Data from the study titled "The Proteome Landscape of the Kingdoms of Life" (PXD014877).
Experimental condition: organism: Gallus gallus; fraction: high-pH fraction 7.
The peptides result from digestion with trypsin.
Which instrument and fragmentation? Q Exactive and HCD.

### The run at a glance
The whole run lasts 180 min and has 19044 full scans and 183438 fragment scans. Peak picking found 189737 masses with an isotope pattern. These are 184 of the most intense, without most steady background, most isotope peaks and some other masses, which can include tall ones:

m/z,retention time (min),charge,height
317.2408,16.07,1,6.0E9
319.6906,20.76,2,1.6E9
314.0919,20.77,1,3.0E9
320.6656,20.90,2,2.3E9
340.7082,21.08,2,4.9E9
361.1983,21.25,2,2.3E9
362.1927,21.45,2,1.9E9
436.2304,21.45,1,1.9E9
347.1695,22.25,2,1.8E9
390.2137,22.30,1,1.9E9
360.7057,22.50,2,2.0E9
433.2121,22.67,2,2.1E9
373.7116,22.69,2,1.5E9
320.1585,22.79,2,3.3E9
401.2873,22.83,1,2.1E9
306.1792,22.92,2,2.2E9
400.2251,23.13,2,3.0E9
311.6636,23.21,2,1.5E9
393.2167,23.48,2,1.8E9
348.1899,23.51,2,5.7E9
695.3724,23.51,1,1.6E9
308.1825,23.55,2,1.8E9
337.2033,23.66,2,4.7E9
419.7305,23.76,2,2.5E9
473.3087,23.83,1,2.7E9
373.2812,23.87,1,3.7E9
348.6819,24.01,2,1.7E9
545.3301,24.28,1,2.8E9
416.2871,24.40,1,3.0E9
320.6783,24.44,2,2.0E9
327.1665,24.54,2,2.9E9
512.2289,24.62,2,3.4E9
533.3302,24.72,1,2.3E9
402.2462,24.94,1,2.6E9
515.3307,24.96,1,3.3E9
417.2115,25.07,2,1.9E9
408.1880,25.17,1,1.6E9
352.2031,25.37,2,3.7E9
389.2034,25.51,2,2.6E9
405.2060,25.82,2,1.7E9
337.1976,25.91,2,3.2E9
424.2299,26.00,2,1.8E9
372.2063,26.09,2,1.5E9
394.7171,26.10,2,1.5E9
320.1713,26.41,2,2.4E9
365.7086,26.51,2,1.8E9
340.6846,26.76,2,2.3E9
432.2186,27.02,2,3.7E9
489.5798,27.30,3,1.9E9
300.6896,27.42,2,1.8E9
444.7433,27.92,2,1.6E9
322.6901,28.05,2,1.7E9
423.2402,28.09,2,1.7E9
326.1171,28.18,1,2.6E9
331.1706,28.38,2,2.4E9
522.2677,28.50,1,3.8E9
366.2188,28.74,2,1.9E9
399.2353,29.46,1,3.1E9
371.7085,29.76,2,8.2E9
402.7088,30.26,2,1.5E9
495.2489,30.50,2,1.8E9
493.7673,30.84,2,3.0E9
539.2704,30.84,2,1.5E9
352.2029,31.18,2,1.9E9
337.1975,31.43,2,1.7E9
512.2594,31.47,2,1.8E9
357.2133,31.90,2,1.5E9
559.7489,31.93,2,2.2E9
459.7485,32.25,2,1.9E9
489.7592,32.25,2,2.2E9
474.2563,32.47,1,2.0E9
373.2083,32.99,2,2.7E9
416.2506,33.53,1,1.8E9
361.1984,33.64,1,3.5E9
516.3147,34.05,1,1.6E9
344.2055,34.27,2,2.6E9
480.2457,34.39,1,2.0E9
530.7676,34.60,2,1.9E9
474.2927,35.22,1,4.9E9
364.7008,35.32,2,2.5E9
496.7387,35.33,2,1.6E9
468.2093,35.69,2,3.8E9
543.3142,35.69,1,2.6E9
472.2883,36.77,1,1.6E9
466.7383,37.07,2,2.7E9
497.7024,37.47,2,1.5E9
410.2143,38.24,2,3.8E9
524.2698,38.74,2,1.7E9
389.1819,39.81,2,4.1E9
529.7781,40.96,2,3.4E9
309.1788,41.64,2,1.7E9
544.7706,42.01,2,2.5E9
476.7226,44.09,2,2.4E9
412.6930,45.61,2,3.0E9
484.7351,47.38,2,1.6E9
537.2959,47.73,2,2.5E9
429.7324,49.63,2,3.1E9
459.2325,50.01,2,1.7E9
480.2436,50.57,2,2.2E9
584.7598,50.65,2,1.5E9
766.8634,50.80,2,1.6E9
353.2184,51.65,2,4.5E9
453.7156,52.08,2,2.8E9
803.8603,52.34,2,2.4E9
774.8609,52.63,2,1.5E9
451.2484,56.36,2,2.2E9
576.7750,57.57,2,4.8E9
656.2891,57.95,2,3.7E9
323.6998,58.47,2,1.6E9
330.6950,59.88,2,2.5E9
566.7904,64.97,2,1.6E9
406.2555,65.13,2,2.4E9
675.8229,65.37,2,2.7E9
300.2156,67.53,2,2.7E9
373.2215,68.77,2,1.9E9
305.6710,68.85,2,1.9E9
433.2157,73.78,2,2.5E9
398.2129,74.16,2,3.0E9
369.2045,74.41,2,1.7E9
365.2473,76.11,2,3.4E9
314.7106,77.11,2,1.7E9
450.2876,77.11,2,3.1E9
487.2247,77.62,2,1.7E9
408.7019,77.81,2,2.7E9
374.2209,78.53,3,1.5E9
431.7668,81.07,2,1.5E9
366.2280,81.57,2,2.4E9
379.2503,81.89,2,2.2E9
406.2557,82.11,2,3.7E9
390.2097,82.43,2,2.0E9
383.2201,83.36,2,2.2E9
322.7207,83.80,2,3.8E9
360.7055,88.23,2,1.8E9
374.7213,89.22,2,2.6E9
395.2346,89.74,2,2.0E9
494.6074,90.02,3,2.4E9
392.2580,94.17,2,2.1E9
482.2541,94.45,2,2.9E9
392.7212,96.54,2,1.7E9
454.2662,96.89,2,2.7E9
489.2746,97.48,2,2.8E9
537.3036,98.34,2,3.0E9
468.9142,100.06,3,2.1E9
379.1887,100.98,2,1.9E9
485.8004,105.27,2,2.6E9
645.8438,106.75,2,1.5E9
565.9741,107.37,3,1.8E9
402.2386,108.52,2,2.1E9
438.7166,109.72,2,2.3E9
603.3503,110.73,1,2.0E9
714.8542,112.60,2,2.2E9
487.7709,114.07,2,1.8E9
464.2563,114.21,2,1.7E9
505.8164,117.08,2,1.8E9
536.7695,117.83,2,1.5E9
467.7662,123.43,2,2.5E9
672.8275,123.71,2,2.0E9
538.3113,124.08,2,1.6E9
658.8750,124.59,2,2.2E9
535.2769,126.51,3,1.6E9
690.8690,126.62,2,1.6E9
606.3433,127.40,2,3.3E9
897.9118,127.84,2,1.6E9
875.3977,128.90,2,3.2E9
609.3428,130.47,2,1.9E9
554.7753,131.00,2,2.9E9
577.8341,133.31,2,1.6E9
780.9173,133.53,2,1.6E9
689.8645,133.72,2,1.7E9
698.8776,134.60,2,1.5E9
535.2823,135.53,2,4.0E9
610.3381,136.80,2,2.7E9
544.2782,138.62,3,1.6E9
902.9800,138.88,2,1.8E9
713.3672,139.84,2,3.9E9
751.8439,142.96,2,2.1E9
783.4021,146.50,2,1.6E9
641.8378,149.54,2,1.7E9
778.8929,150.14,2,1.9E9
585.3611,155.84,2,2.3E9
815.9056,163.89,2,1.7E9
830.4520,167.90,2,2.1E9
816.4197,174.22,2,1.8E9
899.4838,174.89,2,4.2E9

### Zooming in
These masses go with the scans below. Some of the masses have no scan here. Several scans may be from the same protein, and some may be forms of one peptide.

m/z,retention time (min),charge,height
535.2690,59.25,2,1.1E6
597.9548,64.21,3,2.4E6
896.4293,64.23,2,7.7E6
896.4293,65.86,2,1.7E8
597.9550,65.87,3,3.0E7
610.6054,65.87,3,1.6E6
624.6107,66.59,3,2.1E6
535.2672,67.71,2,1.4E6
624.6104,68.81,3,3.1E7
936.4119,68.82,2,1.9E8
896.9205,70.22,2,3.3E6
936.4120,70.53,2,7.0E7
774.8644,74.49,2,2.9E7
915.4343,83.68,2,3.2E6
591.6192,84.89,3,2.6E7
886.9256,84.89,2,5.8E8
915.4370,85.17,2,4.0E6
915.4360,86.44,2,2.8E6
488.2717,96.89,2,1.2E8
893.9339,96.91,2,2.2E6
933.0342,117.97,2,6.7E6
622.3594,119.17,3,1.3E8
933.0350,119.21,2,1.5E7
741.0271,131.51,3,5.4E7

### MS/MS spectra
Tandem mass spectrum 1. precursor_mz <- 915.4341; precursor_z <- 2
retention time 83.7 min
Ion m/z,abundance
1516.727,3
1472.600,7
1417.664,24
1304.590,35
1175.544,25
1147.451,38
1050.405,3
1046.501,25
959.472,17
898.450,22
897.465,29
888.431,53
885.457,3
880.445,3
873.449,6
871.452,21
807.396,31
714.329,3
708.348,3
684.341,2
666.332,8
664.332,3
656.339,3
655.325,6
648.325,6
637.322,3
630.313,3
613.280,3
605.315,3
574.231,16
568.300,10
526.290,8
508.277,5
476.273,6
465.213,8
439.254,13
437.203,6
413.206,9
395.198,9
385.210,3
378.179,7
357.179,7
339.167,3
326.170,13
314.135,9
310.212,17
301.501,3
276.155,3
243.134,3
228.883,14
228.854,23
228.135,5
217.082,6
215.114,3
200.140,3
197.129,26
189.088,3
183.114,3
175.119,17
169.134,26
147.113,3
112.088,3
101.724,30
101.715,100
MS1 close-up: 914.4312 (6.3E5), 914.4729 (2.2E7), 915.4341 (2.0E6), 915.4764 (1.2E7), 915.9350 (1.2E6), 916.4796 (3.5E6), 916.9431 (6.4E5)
Candidate: SEPVLEESAPE[+57.0215]ETVEK
Reliability: 0.70
Could also be: something else, probability 0.30
Marked peaks: y1 147.11 | y2 276.16 | y4 476.27 | y5 605.32 | y7 888.43 | y8 959.47 | y9 1046.50 | y10 1175.54 | y11 1304.59 | y12 1417.66 | y13 1516.73 | y14^2 807.40 | b2 217.08 | b3 314.14 | b4 413.21 | b5 526.29 | b6 655.33 | b4-18 395.20 | b5-18 508.28 | b6-18 637.32 | a2 189.09 | a4 385.21 | PVL internal 310.21 | EPV internal 326.17 | EPVL internal 439.25 | PVLEE internal 568.30 | PE[+57.0215]ETV internal 613.28

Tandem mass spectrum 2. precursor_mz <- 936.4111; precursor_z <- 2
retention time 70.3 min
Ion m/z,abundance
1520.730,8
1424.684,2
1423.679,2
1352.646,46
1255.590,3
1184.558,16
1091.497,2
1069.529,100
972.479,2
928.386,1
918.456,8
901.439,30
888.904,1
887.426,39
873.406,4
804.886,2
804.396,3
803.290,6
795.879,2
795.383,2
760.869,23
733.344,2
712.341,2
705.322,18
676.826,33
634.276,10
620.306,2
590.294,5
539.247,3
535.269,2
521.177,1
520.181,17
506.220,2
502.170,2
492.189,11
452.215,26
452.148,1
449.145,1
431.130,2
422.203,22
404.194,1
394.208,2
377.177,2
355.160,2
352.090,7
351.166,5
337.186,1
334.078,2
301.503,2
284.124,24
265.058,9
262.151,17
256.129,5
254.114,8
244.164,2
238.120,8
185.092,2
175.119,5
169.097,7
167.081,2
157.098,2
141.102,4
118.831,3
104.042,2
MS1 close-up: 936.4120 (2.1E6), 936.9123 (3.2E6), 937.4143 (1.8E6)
Candidate: SPS[+79.9663]PAPADPAPAVQEDSR
Reliability: 0.55
Could also be: S[+79.9663]PSPAPADPAPAVQEDSR, probability 0.45
Marked peaks under the best match: y1 175.12 | y2 262.15 | y3 377.18 | y4 506.22 | y5 634.28 | y6 733.34 | y8 901.44 | y9 972.48 | y10 1069.53 | y10^2 535.27 | y11 1184.56 | y12 1255.59 | y13 1352.65 | y13^2 676.83 | y14 1423.68 | y14^2 712.34 | y15 1520.73 | y15^2 760.87 | b2 185.09 | b3 352.09 | b4 449.15 | b5 520.18 | b8 803.29 | y16-98^2 795.38 | b2-18 167.08 | b3-98 254.11 | b3-18 334.08 | b4-98 351.17 | b4-18 431.13 | b5-98 422.20 | b5-18 502.17 | b7-98 590.29 | b8-98 705.32 | b10-98 873.41 | a2 157.10 | a5 492.19 | prec-98^2 887.43 | PA-28 internal 141.10 | PA internal 169.10 | PS[+79.9663] internal 265.06 | PAD internal 284.12 | PAPA internal 337.19 | APAD internal 355.16 | PAPAD internal 452.22 | y16-98^2 iso1 795.88 | y14 iso1 1424.68

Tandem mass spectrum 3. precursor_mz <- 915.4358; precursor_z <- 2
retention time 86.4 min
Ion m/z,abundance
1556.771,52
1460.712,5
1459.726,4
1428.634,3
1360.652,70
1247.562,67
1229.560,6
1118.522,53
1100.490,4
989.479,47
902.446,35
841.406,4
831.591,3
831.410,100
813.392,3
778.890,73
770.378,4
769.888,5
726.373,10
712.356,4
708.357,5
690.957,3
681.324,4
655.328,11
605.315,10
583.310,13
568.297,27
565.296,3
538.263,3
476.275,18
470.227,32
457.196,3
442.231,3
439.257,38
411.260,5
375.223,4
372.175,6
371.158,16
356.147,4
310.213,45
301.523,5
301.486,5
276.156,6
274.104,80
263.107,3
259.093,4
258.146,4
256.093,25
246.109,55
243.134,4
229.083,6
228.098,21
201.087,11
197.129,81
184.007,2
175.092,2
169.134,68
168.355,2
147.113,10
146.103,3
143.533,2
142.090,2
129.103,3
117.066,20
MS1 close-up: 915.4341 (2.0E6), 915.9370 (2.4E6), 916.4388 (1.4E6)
Candidate: SE[+57.0215]PVLEESAPEETVEK
Reliability: 0.40
Could also be: [+57.0215]-SEPVLEESAPEETVEK, probability 0.30; something else, probability 0.30
Marked peaks under the best match: y1 147.11 | y2 276.16 | y3 375.22 | y4 476.28 | y5 605.32 | y7 831.41 | y8 902.45 | y9 989.48 | y10 1118.52 | y11 1247.56 | y12 1360.65 | y13 1459.73 | y14 1556.77 | y14^2 778.89 | b2 274.10 | b3 371.16 | b4 470.23 | b5 583.31 | b6 712.36 | b7 841.41 | y1-18 129.10 | y2-18 258.15 | y7-18 813.39 | y11-18 1229.56 | y14-18^2 769.89 | y14-17^2 770.38 | b2-18 256.09 | b5-18 565.30 | a2 246.11 | a4 442.23 | PV-28 internal 169.13 | PV internal 197.13 | LE internal 243.13 | EE internal 259.09 | PVL internal 310.21 | PEE internal 356.15 | LEE internal 372.18 | PVLE internal 439.26 | PEET internal 457.20 | PVLEE internal 568.30 | PVLEES internal 655.33

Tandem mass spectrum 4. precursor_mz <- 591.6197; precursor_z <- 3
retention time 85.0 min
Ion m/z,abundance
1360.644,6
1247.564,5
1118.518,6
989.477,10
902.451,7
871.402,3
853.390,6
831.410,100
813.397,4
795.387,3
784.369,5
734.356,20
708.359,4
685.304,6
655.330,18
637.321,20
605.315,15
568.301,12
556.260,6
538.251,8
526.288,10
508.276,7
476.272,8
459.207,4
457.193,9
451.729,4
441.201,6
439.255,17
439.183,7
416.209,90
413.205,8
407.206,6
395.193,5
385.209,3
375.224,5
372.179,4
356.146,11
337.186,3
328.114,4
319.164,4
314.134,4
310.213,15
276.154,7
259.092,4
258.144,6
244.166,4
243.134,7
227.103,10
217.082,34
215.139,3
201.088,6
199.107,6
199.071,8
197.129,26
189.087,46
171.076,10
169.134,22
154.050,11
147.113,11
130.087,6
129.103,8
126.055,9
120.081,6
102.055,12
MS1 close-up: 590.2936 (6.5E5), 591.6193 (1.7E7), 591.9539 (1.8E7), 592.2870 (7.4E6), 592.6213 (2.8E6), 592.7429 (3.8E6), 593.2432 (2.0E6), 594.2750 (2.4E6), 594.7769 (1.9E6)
Candidate: SEPVLEESAPEETVEK
Reliability: 0.99
Marked peaks: y1 147.11 | y2 276.15 | y3 375.22 | y4 476.27 | y5 605.32 | y6 734.36 | y7 831.41 | y7^2 416.21 | y8 902.45 | y8^2 451.73 | y9 989.48 | y10 1118.52 | y11 1247.56 | y12 1360.64 | b2 217.08 | b3 314.13 | b4 413.21 | b5 526.29 | b6 655.33 | b7 784.37 | b8 871.40 | y1-18 129.10 | y1-17 130.09 | y2-18 258.14 | y7-18 813.40 | y7-18^2 407.21 | b2-18 199.07 | b4-18 395.19 | b5-18 508.28 | b6-18 637.32 | b8-18 853.39 | a2 189.09 | a4 385.21 | PV-28 internal 169.13 | PV internal 197.13 | EP-28 internal 199.11 | LE-28 internal 215.14 | EP internal 227.10 | LE internal 243.13 | EE internal 259.09 | PVL internal 310.21 | PEE internal 356.15 | LEE internal 372.18 | EPVL internal 439.26 | PEET internal 457.19 | LEES internal 459.21 | PEETV internal 556.26 | PVLEE internal 568.30 | PEETVE internal 685.30 | immonium E 102.06

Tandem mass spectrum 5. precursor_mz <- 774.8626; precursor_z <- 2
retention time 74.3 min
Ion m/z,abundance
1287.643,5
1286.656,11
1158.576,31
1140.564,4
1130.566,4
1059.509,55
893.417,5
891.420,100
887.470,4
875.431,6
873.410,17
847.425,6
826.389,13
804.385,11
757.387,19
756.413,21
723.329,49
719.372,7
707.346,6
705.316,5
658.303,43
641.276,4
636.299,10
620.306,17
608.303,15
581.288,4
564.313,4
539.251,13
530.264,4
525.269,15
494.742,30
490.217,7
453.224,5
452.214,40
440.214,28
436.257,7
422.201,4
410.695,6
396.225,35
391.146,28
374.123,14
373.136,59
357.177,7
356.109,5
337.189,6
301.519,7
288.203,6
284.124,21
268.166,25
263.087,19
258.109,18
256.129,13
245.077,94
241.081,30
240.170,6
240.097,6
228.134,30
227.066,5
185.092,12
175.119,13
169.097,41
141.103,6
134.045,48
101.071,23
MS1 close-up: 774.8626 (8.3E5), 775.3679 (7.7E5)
Candidate: SPSPAPADPAPAVQED
Reliability: 0.99
Marked peaks: y1 134.05 | y2 263.09 | y3 391.15 | y4 490.22 | y6 658.30 | y8 826.39 | b2 185.09 | b5 440.21 | b7 608.30 | b8 723.33 | b10 891.42 | b12 1059.51 | b13 1158.58 | y2-18 245.08 | y3-18 373.14 | y3-17 374.12 | y6-17 641.28 | b5-18 422.20 | b8-18 705.32 | b10-18 873.41 | b13-18 1140.56 | PA-28 internal 141.10 | PA internal 169.10 | VQ internal 228.13 | QE-18 internal 240.10 | SPA internal 256.13 | QE internal 258.11 | PAV internal 268.17 | PAD internal 284.12 | PAPA internal 337.19 | VQE internal 357.18 | PAVQ internal 396.23 | PAPAV internal 436.26 | PAPAD internal 452.21 | PAVQE internal 525.27 | PAPAVQ internal 564.31 | immonium Q 101.07

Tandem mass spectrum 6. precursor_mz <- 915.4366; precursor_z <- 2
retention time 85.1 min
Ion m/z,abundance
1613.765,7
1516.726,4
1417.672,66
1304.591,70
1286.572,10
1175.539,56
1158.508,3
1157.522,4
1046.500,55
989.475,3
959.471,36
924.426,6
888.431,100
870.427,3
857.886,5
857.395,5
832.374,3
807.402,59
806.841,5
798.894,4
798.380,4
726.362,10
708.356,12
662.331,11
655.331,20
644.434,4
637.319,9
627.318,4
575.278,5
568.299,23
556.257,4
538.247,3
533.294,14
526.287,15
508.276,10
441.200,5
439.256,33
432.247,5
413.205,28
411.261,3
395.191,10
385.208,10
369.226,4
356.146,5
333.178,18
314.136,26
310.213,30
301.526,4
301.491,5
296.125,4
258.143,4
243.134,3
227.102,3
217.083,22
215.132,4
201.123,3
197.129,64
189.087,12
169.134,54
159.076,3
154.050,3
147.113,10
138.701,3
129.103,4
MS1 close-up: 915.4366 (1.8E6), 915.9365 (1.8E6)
Against scan 4, this peptide measures about 57.02 Da heavier. Recurring here: that scan's b2, b3, b4, b5, b6 and y1. Shifted by that mass: that scan's y2 to 333.18, y3 to 432.25, y4 to 533.29, y5 to 662.33, y7 to 888.43.
Candidate: SEPVLEESAPEETVE[+57.0215]K
Reliability: 0.90
Marked peaks: y1 147.11 | y2 333.18 | y3 432.25 | y4 533.29 | y5 662.33 | y7 888.43 | y8 959.47 | y9 1046.50 | y10 1175.54 | y11 1304.59 | y12 1417.67 | y13 1516.73 | y14^2 807.40 | b2 217.08 | b3 314.14 | b4 413.21 | b5 526.29 | b6 655.33 | y1-18 129.10 | y7-18 870.43 | y10-18 1157.52 | y10-17 1158.51 | y11-18 1286.57 | y14-17^2 798.89 | b3-18 296.13 | b4-18 395.19 | b5-18 508.28 | b6-18 637.32 | b9-18 924.43 | a2 189.09 | a4 385.21 | SA internal 159.08 | PV-28 internal 169.13 | PV internal 197.13 | TV internal 201.12 | EP internal 227.10 | LE internal 243.13 | PVL internal 310.21 | PEE internal 356.15 | EPVL internal 439.26 | PVLEE internal 568.30

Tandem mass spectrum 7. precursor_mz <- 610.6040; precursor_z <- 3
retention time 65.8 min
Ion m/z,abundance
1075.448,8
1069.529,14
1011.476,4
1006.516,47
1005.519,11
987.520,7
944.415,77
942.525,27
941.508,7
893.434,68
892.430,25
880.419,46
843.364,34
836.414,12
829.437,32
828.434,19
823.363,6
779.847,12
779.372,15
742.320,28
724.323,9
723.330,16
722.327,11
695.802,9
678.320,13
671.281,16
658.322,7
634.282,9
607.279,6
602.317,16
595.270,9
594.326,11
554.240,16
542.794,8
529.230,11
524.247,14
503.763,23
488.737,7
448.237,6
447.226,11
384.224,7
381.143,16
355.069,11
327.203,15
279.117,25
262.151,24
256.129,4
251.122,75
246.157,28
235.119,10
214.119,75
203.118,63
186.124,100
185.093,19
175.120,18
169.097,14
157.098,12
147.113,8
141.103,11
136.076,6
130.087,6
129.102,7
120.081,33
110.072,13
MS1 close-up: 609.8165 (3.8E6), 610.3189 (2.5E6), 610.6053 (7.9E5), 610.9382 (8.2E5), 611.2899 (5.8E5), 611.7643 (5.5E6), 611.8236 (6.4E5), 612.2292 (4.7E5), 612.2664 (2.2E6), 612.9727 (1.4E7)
Candidate: SPSPAPADPAPAVQEDSR plus a calcium ion in place of two protons (+37.947 Da), site not determined
Reliability: 0.40
Could also be: something else, probability 0.60
Marked peaks: y1 175.12 | y2 262.15 | y5 634.28 | y10 1069.53 | y13^2 695.80 | y15^2 779.85 | y16^2 823.36 | b2 185.09 | a2 157.10

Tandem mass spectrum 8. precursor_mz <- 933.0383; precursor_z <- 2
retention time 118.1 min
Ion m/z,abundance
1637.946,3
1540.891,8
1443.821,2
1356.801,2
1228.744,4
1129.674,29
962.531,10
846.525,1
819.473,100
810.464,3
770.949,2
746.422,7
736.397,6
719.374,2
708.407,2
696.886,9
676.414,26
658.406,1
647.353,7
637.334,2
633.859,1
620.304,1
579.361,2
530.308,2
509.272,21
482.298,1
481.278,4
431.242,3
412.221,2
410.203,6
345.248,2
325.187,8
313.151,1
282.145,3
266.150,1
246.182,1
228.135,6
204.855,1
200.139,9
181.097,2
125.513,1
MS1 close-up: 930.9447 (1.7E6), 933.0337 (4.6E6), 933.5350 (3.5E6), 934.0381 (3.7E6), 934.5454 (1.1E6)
Candidate: NLPPSGAVPVSGIPPHVVK
Reliability: 0.99
Marked peaks: y2 246.18 | y3 345.25 | y5 579.36 | y6 676.41 | y8 846.53 | y11 1129.67 | y12 1228.74 | y14 1356.80 | y15 1443.82 | y16 1540.89 | y16^2 770.95 | y17 1637.95 | y17^2 819.47 | b2 228.14 | b3 325.19 | b5 509.27 | b7 637.33 | b8 736.40 | b7-17 620.30 | b8-17 719.37 | a2 200.14 | a5 481.28 | a8 708.41 | PPS internal 282.15 | PSGA internal 313.15 | PPSGA internal 410.20 | PSGAV internal 412.22 | PPHV internal 431.24 | PPHVV internal 530.31

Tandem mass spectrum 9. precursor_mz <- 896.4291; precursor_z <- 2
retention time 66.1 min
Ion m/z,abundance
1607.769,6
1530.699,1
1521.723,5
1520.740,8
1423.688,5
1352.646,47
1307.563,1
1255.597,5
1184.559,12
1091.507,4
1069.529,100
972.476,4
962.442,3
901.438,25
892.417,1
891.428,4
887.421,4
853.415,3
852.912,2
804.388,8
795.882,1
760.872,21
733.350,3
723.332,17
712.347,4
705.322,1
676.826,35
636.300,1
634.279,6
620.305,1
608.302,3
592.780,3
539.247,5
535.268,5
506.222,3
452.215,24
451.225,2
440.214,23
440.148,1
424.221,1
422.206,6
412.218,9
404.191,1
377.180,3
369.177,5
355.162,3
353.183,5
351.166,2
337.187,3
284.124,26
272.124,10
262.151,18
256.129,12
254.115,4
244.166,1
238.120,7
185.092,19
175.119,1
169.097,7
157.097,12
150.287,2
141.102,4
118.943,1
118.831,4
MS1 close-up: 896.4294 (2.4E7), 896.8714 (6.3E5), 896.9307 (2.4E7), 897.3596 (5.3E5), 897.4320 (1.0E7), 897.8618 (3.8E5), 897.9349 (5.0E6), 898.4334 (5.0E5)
Compared with scan 5, this peptide measures about 243.13 Da heavier. Recurring here: scan 5's b2, b5, b7, b8 and b10. Shifted by that mass: that scan's y1 to 377.18 (y3 here), y2 to 506.22 (y4 here), y3 to 634.28 (y5 here), y4 to 733.35 (y6 here), y6 to 901.44 (y8 here).
Candidate: SPSPAPADPAPAVQEDSR
Reliability: 0.99
Marked peaks: y1 175.12 | y2 262.15 | y3 377.18 | y4 506.22 | y5 634.28 | y6 733.35 | y7 804.39 | y8 901.44 | y9 972.48 | y10 1069.53 | y10^2 535.27 | y11 1184.56 | y11^2 592.78 | y12 1255.60 | y13 1352.65 | y13^2 676.83 | y14 1423.69 | y14^2 712.35 | y15 1520.74 | y15^2 760.87 | y16 1607.77 | y17^2 852.91 | b2 185.09 | b3 272.12 | b4 369.18 | b5 440.21 | b7 608.30 | b8 723.33 | b10 891.43 | b16 1530.70 | y16-17^2 795.88 | b3-18 254.12 | b4-18 351.17 | b5-18 422.21 | b8-18 705.32 | a2 157.10 | a5 412.22 | prec-18^2 887.42 | PA-28 internal 141.10 | PA internal 169.10 | SPA-18 internal 238.12 | SPA internal 256.13 | PAD internal 284.12 | PAPA internal 337.19 | PSPA internal 353.18 | APAD internal 355.16 | PAPAD internal 452.22 | y17^2 iso1 853.42

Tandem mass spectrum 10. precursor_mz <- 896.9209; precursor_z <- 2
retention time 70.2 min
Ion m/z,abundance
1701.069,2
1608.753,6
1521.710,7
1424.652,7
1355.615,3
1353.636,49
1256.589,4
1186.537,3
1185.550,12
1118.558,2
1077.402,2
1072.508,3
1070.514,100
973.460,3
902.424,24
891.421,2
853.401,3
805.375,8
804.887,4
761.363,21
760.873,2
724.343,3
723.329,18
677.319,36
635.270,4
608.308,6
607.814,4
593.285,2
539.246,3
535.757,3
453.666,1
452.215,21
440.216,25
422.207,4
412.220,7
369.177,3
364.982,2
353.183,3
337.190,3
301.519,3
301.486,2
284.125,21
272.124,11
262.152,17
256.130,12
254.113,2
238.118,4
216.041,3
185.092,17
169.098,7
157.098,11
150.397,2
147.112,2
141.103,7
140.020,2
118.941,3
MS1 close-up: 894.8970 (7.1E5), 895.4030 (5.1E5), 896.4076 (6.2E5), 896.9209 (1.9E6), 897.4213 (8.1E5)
Compared with scan 9, the neutral mass is about 0.98 Da heavier. Recurring here: that scan's b2, b3, b4, b5, b7, b8, b10 and y2. Moved by the same mass: scan 9's y5 to 635.27, y7 to 805.38, y8 to 902.42, y9 to 973.46, y10 to 1070.51.
Candidate: SPSPAPADPAPAVQ[+0.9840]EDSR
Reliability: 0.95
Marked peaks: y2 262.15 | y5 635.27 | y7 805.38 | y8 902.42 | y9 973.46 | y10 1070.51 | y10^2 535.76 | y11 1185.55 | y11^2 593.29 | y12 1256.59 | y13 1353.64 | y13^2 677.32 | y14 1424.65 | y15 1521.71 | y15^2 761.36 | y16 1608.75 | y16^2 804.89 | y17^2 853.40 | b2 185.09 | b3 272.12 | b4 369.18 | b5 440.22 | b7 608.31 | b8 723.33 | b10 891.42 | b3-18 254.11 | b5-18 422.21 | a2 157.10 | a5 412.22 | PA-28 internal 141.10 | PA internal 169.10 | SPA-18 internal 238.12 | SPA internal 256.13 | PAD internal 284.13 | PAPA internal 337.19 | PSPA internal 353.18 | PAPAD internal 452.22

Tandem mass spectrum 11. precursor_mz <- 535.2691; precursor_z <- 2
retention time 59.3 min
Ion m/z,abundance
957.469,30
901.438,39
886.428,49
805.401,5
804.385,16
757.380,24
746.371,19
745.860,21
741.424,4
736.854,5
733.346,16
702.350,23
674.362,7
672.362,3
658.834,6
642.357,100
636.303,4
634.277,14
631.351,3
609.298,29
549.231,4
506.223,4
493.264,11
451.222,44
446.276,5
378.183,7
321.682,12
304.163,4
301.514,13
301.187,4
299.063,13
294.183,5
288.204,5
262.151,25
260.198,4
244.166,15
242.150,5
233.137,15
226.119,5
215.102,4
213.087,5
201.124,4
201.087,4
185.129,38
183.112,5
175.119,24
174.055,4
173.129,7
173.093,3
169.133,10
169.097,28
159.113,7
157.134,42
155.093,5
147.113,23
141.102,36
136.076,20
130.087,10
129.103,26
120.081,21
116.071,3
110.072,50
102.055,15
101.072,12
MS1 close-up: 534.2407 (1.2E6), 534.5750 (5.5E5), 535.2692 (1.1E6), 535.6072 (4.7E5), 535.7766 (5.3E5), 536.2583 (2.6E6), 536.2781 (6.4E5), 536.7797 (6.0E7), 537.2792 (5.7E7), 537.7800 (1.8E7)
Relative to scan 9, this peptide measures about 722.32 Da lighter. Shared peaks include that scan's y1, y2, y4, y5, y6, y7 and y8.
Candidate: PAPAVQEDSR
Reliability: 0.99
Marked peaks: y1 175.12 | y2 262.15 | y4 506.22 | y5 634.28 | y6 733.35 | y7 804.39 | y8 901.44 | y8^2 451.22 | b2 169.10 | a2 141.10 | immonium Q 101.07 | immonium E 102.06

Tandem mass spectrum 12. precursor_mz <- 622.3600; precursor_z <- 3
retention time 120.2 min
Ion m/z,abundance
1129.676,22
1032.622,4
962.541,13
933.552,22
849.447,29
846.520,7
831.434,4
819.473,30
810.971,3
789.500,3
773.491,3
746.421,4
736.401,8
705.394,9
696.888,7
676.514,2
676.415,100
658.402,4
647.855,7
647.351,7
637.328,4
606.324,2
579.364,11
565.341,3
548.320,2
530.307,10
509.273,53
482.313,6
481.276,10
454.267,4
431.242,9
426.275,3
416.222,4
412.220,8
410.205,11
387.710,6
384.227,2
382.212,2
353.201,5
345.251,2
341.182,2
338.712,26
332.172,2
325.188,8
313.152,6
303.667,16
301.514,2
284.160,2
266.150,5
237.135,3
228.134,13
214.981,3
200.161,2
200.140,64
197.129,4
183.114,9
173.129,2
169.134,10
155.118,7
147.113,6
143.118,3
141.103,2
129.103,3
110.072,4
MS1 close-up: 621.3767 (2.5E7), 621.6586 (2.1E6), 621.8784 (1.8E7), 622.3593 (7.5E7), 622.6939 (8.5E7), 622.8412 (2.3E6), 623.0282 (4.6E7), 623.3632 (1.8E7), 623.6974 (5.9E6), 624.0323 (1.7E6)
Same neutral mass as scan 8, in a different charge state, but 2 min later. Shared peaks include scan 8's b7, b8, y3, y5, y6, y8, y11 and y17^2.
Candidate: NLPPSGAVPVSGIPPHVVK
Reliability: 0.99
Marked peaks: y1 147.11 | y3 345.25 | y3^2 173.13 | y4 482.31 | y5 579.36 | y6 676.42 | y6^2 338.71 | y7 789.50 | y8 846.52 | y9 933.55 | y10 1032.62 | y11 1129.68 | y11^2 565.34 | y17^2 819.47 | b2 228.13 | b3 325.19 | b5 509.27 | b7 637.33 | b8 736.40 | y1-18 129.10 | a2 200.14 | a5 481.28 | VP-28 internal 169.13 | VP internal 197.13 | HV internal 237.14 | PVS-18 internal 266.15 | PVS internal 284.16 | PSGA internal 313.15 | PPH internal 332.17 | PVSG internal 341.18 | PPSGA internal 410.21 | PSGAV internal 412.22 | PPHV internal 431.24 | PVSGI internal 454.27 | PPHVV internal 530.31 | immonium H 110.07

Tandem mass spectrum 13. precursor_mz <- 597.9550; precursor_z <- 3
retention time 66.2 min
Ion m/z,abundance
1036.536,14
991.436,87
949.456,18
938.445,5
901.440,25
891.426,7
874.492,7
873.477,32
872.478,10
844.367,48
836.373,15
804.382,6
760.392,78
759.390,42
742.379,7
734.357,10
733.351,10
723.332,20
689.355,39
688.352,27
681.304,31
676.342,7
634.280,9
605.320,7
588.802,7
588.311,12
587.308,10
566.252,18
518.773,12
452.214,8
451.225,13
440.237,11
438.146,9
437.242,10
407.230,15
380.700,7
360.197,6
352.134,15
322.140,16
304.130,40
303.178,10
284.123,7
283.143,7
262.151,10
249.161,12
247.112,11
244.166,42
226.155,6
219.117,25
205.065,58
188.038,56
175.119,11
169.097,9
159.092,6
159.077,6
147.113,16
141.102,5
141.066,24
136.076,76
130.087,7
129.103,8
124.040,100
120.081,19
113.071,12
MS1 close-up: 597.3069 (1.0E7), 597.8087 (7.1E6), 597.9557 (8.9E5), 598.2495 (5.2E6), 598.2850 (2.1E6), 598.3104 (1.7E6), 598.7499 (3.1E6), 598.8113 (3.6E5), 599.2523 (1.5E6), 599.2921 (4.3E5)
The same neutral mass as scan 9, in a different charge state and at about the same time. Recurring here: scan 9's b8, b10, y1, y2, y5, y6, y7 and y8.
Candidate: SPSPAPADPAPAVQEDSR
Reliability: 0.90
Marked peaks: y1 175.12 | y2 262.15 | y5 634.28 | y6 733.35 | y7 804.38 | y8 901.44 | y8^2 451.23 | b8 723.33 | b10 891.43

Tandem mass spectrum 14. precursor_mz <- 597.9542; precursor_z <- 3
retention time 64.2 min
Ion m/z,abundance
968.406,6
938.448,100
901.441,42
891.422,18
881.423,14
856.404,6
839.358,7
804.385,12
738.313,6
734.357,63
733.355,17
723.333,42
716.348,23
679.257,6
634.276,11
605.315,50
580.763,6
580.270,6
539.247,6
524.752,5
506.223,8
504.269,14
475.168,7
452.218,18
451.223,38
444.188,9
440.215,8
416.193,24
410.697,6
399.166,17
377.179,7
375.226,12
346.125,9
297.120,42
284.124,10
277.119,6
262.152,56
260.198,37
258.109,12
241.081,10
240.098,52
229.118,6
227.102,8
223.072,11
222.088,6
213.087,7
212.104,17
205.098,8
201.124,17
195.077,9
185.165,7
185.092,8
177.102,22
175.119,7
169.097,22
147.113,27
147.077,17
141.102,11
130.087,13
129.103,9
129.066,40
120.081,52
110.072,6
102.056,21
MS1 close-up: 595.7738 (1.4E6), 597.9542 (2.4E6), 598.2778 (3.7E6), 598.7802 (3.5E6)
Same precursor as scan 13, but 2 min earlier. Recurring here: scan 13's b10, y1, y2, y5, y6, y7, y8 and y8^2.
Candidate: SPSPAPADPAPAVQEDSR
Reliability: 0.99
Marked peaks: y1 175.12 | y2 262.15 | y3 377.18 | y4 506.22 | y5 634.28 | y6 733.36 | y7 804.39 | y8 901.44 | y8^2 451.22 | b2 185.09 | b5 440.22 | b8 723.33 | b10 891.42 | PAD internal 284.12 | PAPAD internal 452.22 | immonium E 102.06

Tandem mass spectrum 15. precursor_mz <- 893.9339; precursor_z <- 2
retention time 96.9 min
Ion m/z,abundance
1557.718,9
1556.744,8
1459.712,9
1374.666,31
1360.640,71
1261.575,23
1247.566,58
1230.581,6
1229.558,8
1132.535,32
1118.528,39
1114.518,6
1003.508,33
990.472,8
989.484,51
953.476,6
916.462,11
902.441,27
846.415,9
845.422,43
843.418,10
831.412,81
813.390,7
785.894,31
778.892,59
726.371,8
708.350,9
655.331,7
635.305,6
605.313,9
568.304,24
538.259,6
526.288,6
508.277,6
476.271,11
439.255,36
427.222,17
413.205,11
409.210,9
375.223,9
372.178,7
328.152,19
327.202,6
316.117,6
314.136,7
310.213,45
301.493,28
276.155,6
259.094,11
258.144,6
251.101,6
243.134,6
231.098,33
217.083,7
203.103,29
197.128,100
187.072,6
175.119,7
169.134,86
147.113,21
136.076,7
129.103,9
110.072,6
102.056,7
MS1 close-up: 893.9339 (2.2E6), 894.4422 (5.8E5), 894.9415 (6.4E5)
Relative to scan 4, this peptide measures about 14.02 Da heavier. The peaks in common include that scan's y4, y5, y7, y8, y9, y10, y11 and y12. Moved by the same mass: that scan's b2 to 231.10, b3 to 328.15, b4 to 427.22.
Candidate: SE[+14.0157]PVLEESAPEETVEK
Reliability: 0.80
Could also be: SEPVLEE[+14.0157]SAPEETVEK, probability 0.05; something else, probability 0.15
Marked peaks under the best match: y1 147.11 | y2 276.16 | y3 375.22 | y4 476.27 | y5 605.31 | y7 831.41 | y8 902.44 | y9 989.48 | y10 1118.53 | y11 1247.57 | y12 1360.64 | y13 1459.71 | y14 1556.74 | y14^2 778.89 | b2 231.10 | b3 328.15 | b4 427.22 | y1-18 129.10 | y2-18 258.14 | y7-18 813.39 | y11-18 1229.56 | b4-18 409.21 | a2 203.10 | PV-28 internal 169.13 | PV internal 197.13 | ES internal 217.08 | LE internal 243.13 | EE internal 259.09 | PVL internal 310.21 | LEE internal 372.18 | PVLE internal 439.26 | PVLEES internal 655.33 | immonium E 102.06

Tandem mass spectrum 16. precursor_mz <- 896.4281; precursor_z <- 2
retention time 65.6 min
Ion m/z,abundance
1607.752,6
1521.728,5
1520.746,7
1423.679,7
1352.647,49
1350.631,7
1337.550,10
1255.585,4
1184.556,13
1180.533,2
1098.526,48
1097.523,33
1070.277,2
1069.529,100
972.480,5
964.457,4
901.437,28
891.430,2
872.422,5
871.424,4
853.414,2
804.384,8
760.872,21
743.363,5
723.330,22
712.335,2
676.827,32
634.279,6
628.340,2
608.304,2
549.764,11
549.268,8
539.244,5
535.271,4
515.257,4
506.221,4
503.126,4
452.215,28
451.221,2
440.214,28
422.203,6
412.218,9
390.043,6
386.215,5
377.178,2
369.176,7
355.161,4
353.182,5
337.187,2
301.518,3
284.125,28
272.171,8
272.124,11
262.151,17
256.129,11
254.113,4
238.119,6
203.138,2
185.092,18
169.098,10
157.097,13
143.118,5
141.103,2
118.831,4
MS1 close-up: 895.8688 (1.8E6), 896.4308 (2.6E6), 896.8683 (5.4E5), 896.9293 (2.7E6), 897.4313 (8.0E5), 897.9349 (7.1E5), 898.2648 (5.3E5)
The same neutral mass as scan 14, in a different charge state. The peaks in common include scan 14's b5, b8, y2, y3, y4, y5, y7 and y8.
Candidate: SPSPAPADPAPAVQEDSR
Reliability: 0.99
Marked peaks: y2 262.15 | y3 377.18 | y4 506.22 | y5 634.28 | y7 804.38 | y8 901.44 | y9 972.48 | y10 1069.53 | y10^2 535.27 | y11 1184.56 | y12 1255.59 | y13 1352.65 | y13^2 676.83 | y14 1423.68 | y15 1520.75 | y15^2 760.87 | b2 185.09 | b3 272.12 | b4 369.18 | b5 440.21 | b7 608.30 | b8 723.33 | b3-18 254.11 | b5-18 422.20 | a2 157.10 | a5 412.22 | PA-28 internal 141.10 | PA internal 169.10 | SPA-18 internal 238.12 | SPA internal 256.13 | PAD internal 284.13 | PAPA internal 337.19 | PSPA internal 353.18 | APAD internal 355.16 | PAPAD internal 452.22 | PAPADP internal 549.27

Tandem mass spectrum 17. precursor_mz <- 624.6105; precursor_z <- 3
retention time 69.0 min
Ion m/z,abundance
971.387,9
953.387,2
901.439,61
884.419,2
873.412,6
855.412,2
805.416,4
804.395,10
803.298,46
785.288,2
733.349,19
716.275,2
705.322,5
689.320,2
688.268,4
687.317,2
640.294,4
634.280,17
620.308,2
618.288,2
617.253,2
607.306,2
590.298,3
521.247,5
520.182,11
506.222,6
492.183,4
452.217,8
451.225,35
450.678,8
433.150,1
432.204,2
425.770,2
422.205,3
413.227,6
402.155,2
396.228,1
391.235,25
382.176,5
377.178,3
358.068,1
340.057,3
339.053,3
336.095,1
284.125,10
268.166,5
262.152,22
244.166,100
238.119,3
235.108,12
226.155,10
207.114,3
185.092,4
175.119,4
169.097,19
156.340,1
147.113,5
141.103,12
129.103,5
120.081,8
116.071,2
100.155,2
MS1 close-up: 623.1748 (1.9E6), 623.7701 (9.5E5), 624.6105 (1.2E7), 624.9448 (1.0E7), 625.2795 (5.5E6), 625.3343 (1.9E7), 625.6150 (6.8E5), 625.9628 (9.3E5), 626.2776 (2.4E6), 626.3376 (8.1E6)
Relative to scan 9, this peptide measures about 79.97 Da heavier. Recurring here: that scan's b2, y1, y2, y3, y4, y5, y6 and y8. Shifted by that mass: that scan's b5 to 520.18, b7 to 688.27, b8 to 803.30, b10 to 971.39.
Candidate: SPS[+79.9663]PAPADPAPAVQEDSR
Reliability: 0.55
Could also be: S[+79.9663]PSPAPADPAPAVQEDSR, probability 0.40
Marked peaks under the best match: y1 175.12 | y2 262.15 | y3 377.18 | y4 506.22 | y5 634.28 | y6 733.35 | y8 901.44 | y8^2 451.23 | b2 185.09 | b5 520.18 | b7 688.27 | b8 803.30 | b10 971.39 | y5-17 617.25 | y8-17 884.42 | b5-98 422.21 | b7-98 590.30 | b8-98 705.32 | b8-18 785.29 | b10-98 873.41 | b10-18 953.39 | a5 492.18 | PA-28 internal 141.10 | PA internal 169.10 | PAV internal 268.17 | PAD internal 284.13 | S[+79.9663]PA internal 336.10 | PAVQ internal 396.23 | PS[+79.9663]PA internal 433.15 | PAPAD internal 452.22 | PAVQED internal 640.29

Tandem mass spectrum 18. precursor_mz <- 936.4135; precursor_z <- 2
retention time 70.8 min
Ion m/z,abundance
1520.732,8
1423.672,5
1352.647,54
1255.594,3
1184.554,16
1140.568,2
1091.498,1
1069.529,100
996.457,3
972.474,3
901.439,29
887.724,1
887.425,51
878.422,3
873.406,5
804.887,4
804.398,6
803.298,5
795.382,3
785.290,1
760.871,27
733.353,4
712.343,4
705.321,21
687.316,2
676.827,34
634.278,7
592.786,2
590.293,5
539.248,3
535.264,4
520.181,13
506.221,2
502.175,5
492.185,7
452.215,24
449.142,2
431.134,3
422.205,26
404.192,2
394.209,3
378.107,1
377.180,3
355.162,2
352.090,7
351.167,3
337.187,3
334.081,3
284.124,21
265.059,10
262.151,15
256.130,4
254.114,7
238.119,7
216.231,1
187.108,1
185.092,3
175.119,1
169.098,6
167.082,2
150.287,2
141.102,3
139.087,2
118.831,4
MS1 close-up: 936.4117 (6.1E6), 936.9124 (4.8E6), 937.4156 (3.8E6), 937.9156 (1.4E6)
Compared with scan 9, this peptide measures about 79.97 Da heavier. The peaks in common include scan 9's y11^2, y12, y13, y13^2, y14, y14^2, y15 and y15^2. Moved by the same mass: that scan's b3 to 352.09, b4 to 449.14, b5 to 520.18, b8 to 803.30.
Candidate: SPS[+79.9663]PAPADPAPAVQEDSR
Reliability: 0.60
Could also be: S[+79.9663]PSPAPADPAPAVQEDSR, probability 0.35
Marked peaks under the best match: y1 175.12 | y2 262.15 | y3 377.18 | y4 506.22 | y5 634.28 | y6 733.35 | y8 901.44 | y9 972.47 | y10 1069.53 | y10^2 535.26 | y11 1184.55 | y11^2 592.79 | y12 1255.59 | y13 1352.65 | y13^2 676.83 | y14 1423.67 | y14^2 712.34 | y15 1520.73 | y15^2 760.87 | b2 185.09 | b3 352.09 | b4 449.14 | b5 520.18 | b8 803.30 | y16-98^2 795.38 | b2-18 167.08 | b3-98 254.11 | b3-18 334.08 | b4-98 351.17 | b4-18 431.13 | b5-98 422.21 | b5-18 502.18 | b7-98 590.29 | b8-98 705.32 | b8-18 785.29 | b10-98 873.41 | b13-98 1140.57 | a5 492.19 | prec-98^2 887.43 | PA-28 internal 141.10 | PA internal 169.10 | PS[+79.9663] internal 265.06 | PAD internal 284.12 | PAPA internal 337.19 | APAD internal 355.16 | PAPAD internal 452.22

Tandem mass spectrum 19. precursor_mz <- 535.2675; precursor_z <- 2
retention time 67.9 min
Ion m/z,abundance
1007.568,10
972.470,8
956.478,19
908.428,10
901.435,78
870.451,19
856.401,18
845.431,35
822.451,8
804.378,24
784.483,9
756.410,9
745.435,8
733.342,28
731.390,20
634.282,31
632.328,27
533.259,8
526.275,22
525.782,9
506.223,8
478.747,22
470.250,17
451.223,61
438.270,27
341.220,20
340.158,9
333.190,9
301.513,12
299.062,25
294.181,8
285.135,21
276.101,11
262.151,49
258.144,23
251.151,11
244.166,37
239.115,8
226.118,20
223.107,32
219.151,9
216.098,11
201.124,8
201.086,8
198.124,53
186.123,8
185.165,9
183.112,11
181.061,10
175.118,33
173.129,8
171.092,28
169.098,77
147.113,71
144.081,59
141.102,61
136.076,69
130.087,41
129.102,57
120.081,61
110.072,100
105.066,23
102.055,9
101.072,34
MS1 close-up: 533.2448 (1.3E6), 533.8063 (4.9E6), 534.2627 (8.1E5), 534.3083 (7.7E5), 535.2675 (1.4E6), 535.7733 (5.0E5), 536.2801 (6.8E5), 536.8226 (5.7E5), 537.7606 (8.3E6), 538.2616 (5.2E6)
The same precursor as scan 11, but 9 min later. The peaks in common include that scan's y1, y2, y4, y5, y6, y7, y8 and y8^2.
Candidate: PAPAVQEDSR
Reliability: 0.99
Marked peaks: y1 175.12 | y2 262.15 | y4 506.22 | y5 634.28 | y6 733.34 | y7 804.38 | y8 901.44 | y8^2 451.22 | y9 972.47 | b2 169.10 | a2 141.10 | immonium Q 101.07 | immonium E 102.06

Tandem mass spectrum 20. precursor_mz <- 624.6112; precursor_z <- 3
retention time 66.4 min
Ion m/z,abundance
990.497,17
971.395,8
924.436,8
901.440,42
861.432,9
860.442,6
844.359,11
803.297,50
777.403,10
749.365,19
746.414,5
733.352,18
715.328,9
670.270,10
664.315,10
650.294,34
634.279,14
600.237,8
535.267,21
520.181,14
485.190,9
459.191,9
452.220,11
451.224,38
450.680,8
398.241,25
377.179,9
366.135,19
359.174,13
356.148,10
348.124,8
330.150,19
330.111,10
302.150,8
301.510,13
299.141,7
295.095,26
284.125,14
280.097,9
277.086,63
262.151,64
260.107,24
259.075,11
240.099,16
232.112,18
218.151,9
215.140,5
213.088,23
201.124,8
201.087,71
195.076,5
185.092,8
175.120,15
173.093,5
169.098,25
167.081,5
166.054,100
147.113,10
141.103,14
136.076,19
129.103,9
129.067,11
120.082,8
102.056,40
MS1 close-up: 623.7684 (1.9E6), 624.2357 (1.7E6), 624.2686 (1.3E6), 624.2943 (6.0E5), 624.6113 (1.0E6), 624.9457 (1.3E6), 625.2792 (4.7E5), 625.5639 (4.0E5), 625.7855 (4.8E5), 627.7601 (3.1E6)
Relative to scan 9, the neutral mass is about 79.97 Da heavier. Recurring here: that scan's b2, y1, y2, y3, y5, y6, y8 and y10^2. Shifted by that mass: scan 9's b5 to 520.18, b8 to 803.30, b10 to 971.40.
Candidate: SPS[+79.9663]PAPADPAPAVQEDSR
Reliability: 0.50
Could also be: S[+79.9663]PSPAPADPAPAVQEDSR, probability 0.45
Marked peaks under the best match: y1 175.12 | y2 262.15 | y3 377.18 | y5 634.28 | y6 733.35 | y8 901.44 | y8^2 451.22 | y10^2 535.27 | b2 185.09 | b5 520.18 | b8 803.30 | b10 971.40 | b2-18 167.08 | PAD internal 284.13 | immonium E 102.06

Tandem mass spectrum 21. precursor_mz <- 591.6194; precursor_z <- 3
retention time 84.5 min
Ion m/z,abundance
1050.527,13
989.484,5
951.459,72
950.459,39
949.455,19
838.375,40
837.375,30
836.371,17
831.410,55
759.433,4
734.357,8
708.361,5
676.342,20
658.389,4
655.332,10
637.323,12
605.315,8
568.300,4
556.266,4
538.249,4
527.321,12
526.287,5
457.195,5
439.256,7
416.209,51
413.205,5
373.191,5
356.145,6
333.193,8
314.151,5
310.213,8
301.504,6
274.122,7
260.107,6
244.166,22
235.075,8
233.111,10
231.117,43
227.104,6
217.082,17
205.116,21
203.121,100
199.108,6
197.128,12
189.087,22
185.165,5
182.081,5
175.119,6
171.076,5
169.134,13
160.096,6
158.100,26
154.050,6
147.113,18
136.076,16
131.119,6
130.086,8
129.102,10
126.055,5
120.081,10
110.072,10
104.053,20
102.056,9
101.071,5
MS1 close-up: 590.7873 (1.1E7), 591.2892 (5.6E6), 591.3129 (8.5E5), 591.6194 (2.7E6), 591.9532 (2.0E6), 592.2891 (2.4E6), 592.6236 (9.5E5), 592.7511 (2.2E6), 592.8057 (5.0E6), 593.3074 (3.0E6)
The same precursor as scan 4. Recurring here: scan 4's b5, b6, y1, y5, y6, y7, y7^2 and y9.
Candidate: SEPVLEESAPEETVEK
Reliability: 0.99
Marked peaks: y1 147.11 | y5 605.32 | y6 734.36 | y7 831.41 | y7^2 416.21 | y9 989.48 | b2 217.08 | b4 413.21 | b5 526.29 | b6 655.33 | y1-18 129.10 | y1-17 130.09 | b6-18 637.32 | a2 189.09 | PVL internal 310.21 | PEE internal 356.15 | EPVL internal 439.26 | PEET internal 457.20 | PEETV internal 556.27 | PVLEE internal 568.30 | immonium E 102.06

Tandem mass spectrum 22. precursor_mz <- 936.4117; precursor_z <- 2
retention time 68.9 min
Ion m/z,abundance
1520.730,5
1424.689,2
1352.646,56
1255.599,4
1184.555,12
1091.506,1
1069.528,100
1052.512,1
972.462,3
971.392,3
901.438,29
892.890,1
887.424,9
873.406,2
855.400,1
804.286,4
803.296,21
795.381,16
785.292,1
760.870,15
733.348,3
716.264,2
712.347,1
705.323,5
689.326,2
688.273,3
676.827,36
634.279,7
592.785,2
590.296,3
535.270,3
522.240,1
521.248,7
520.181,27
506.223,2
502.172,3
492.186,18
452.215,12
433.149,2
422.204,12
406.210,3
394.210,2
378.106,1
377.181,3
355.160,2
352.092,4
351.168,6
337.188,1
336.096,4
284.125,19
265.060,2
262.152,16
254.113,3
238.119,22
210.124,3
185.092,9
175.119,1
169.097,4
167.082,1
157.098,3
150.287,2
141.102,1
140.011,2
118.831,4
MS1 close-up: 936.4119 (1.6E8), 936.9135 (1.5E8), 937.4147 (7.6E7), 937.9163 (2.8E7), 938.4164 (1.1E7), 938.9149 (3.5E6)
Relative to scan 9, this peptide measures about 79.97 Da heavier. Recurring here: that scan's y11, y11^2, y12, y13, y13^2, y14^2, y15 and y15^2. Shifted by that mass: that scan's b3 to 352.09, b5 to 520.18, b7 to 688.27, b8 to 803.30, b10 to 971.39.
Candidate: SPS[+79.9663]PAPADPAPAVQEDSR
Reliability: 0.98
Marked peaks: y1 175.12 | y2 262.15 | y3 377.18 | y4 506.22 | y5 634.28 | y6 733.35 | y8 901.44 | y10 1069.53 | y10^2 535.27 | y11 1184.56 | y11^2 592.79 | y12 1255.60 | y13 1352.65 | y13^2 676.83 | y14^2 712.35 | y15 1520.73 | y15^2 760.87 | y17^2 892.89 | b2 185.09 | b3 352.09 | b5 520.18 | b7 688.27 | b8 803.30 | b10 971.39 | y10-17 1052.51 | y16-98^2 795.38 | b2-18 167.08 | b3-98 254.11 | b4-98 351.17 | b5-98 422.20 | b5-18 502.17 | b7-98 590.30 | b8-98 705.32 | b8-18 785.29 | b10-98 873.41 | a2 157.10 | a5 492.19 | prec-98^2 887.42 | PA-28 internal 141.10 | PA internal 169.10 | PS[+79.9663] internal 265.06 | PAD internal 284.13 | S[+79.9663]PA internal 336.10 | PAPA internal 337.19 | APAD internal 355.16 | PS[+79.9663]PA internal 433.15 | PAPAD internal 452.22

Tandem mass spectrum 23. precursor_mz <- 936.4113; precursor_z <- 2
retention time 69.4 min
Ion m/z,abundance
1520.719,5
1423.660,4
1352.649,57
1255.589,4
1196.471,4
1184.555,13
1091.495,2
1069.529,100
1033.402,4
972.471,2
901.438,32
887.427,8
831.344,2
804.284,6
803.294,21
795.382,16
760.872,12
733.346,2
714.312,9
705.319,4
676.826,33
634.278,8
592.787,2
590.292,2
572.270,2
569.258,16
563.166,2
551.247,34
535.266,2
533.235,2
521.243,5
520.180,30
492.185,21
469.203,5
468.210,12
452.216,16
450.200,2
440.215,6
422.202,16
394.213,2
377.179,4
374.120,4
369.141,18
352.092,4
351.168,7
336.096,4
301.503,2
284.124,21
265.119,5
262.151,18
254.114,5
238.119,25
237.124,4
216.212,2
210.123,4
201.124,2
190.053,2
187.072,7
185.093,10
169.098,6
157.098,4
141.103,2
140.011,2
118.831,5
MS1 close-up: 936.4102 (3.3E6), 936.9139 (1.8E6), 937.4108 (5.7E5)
The same precursor as scan 22. The peaks in common include that scan's y10^2, y11, y11^2, y12, y13, y13^2, y15 and y15^2.
Candidate: SPS[+79.9663]PAPADPAPAVQEDSR
Reliability: 0.98
Marked peaks: y2 262.15 | y3 377.18 | y5 634.28 | y6 733.35 | y8 901.44 | y9 972.47 | y10 1069.53 | y10^2 535.27 | y11 1184.56 | y11^2 592.79 | y12 1255.59 | y13 1352.65 | y13^2 676.83 | y14 1423.66 | y15 1520.72 | y15^2 760.87 | b2 185.09 | b3 352.09 | b5 520.18 | b8 803.29 | y16-98^2 795.38 | b3-98 254.11 | b4-98 351.17 | b5-98 422.20 | b7-98 590.29 | b8-98 705.32 | a2 157.10 | a5 492.19 | prec-98^2 887.43 | PA-28 internal 141.10 | PA internal 169.10 | AD internal 187.07 | PAD internal 284.12 | S[+79.9663]PA internal 336.10 | PAPAD internal 452.22

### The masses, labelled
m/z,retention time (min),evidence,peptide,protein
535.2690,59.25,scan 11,PAPAVQEDSR,Ras GTPase-activating protein-binding protein 1 (Q5ZMN1)
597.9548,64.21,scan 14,SPSPAPADPAPAVQEDSR,Ras GTPase-activating protein-binding protein 1 (Q5ZMN1)
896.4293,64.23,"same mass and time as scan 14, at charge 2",SPSPAPADPAPAVQEDSR,Ras GTPase-activating protein-binding protein 1 (Q5ZMN1)
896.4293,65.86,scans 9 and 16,SPSPAPADPAPAVQEDSR,Ras GTPase-activating protein-binding protein 1 (Q5ZMN1)
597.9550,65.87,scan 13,SPSPAPADPAPAVQEDSR,Ras GTPase-activating protein-binding protein 1 (Q5ZMN1)
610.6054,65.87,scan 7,"SPSPAPADPAPAVQEDSR, carrying a calcium ion in place of two protons (+37.947 Da) at an undetermined site (only a guess)","Ras GTPase-activating protein-binding protein 1 (Q5ZMN1), if the peptide is right"
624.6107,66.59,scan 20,SPS[+79.9663]PAPADPAPAVQEDSR (site uncertain),Ras GTPase-activating protein-binding protein 1 (Q5ZMN1)
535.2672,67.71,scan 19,PAPAVQEDSR,Ras GTPase-activating protein-binding protein 1 (Q5ZMN1)
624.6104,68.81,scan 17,SPS[+79.9663]PAPADPAPAVQEDSR (site uncertain),Ras GTPase-activating protein-binding protein 1 (Q5ZMN1)
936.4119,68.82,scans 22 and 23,SPS[+79.9663]PAPADPAPAVQEDSR,Ras GTPase-activating protein-binding protein 1 (Q5ZMN1)
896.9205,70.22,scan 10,SPSPAPADPAPAVQ[+0.9840]EDSR,Ras GTPase-activating protein-binding protein 1 (Q5ZMN1)
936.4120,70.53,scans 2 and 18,SPS[+79.9663]PAPADPAPAVQEDSR (site uncertain),Ras GTPase-activating protein-binding protein 1 (Q5ZMN1)
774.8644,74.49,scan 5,SPSPAPADPAPAVQED,Ras GTPase-activating protein-binding protein 1 (Q5ZMN1)
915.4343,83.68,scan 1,SEPVLEESAPE[+57.0215]ETVEK (uncertain),"Ras GTPase-activating protein-binding protein 1 (Q5ZMN1), if the peptide is right"
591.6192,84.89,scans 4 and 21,SEPVLEESAPEETVEK,Ras GTPase-activating protein-binding protein 1 (Q5ZMN1)
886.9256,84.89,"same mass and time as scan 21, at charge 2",SEPVLEESAPEETVEK,Ras GTPase-activating protein-binding protein 1 (Q5ZMN1)
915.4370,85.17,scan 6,SEPVLEESAPEETVE[+57.0215]K,Ras GTPase-activating protein-binding protein 1 (Q5ZMN1)
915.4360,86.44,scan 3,SE[+57.0215]PVLEESAPEETVEK (only a guess),"Ras GTPase-activating protein-binding protein 1 (Q5ZMN1), if the peptide is right"
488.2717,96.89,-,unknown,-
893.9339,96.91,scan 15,SE[+14.0157]PVLEESAPEETVEK (site uncertain),Ras GTPase-activating protein-binding protein 1 (Q5ZMN1)
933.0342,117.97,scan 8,NLPPSGAVPVSGIPPHVVK,Ras GTPase-activating protein-binding protein 1 (Q5ZMN1)
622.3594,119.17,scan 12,NLPPSGAVPVSGIPPHVVK,Ras GTPase-activating protein-binding protein 1 (Q5ZMN1)
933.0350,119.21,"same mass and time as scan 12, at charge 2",NLPPSGAVPVSGIPPHVVK,Ras GTPase-activating protein-binding protein 1 (Q5ZMN1)
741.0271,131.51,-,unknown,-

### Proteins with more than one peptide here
- Scans 2, 4, 5, 6, 8, 9, 10, 11, 12, 13, 14, 15, 16, 17, 18, 19, 20, 21, 22 and 23: 5 peptides of Ras GTPase-activating protein-binding protein 1 (RCJMB04_1j5, Q5ZMN1). These scans cover residues 214-247 and 258-276 of its 472 residues. Scans 1, 3 and 7 may belong here too.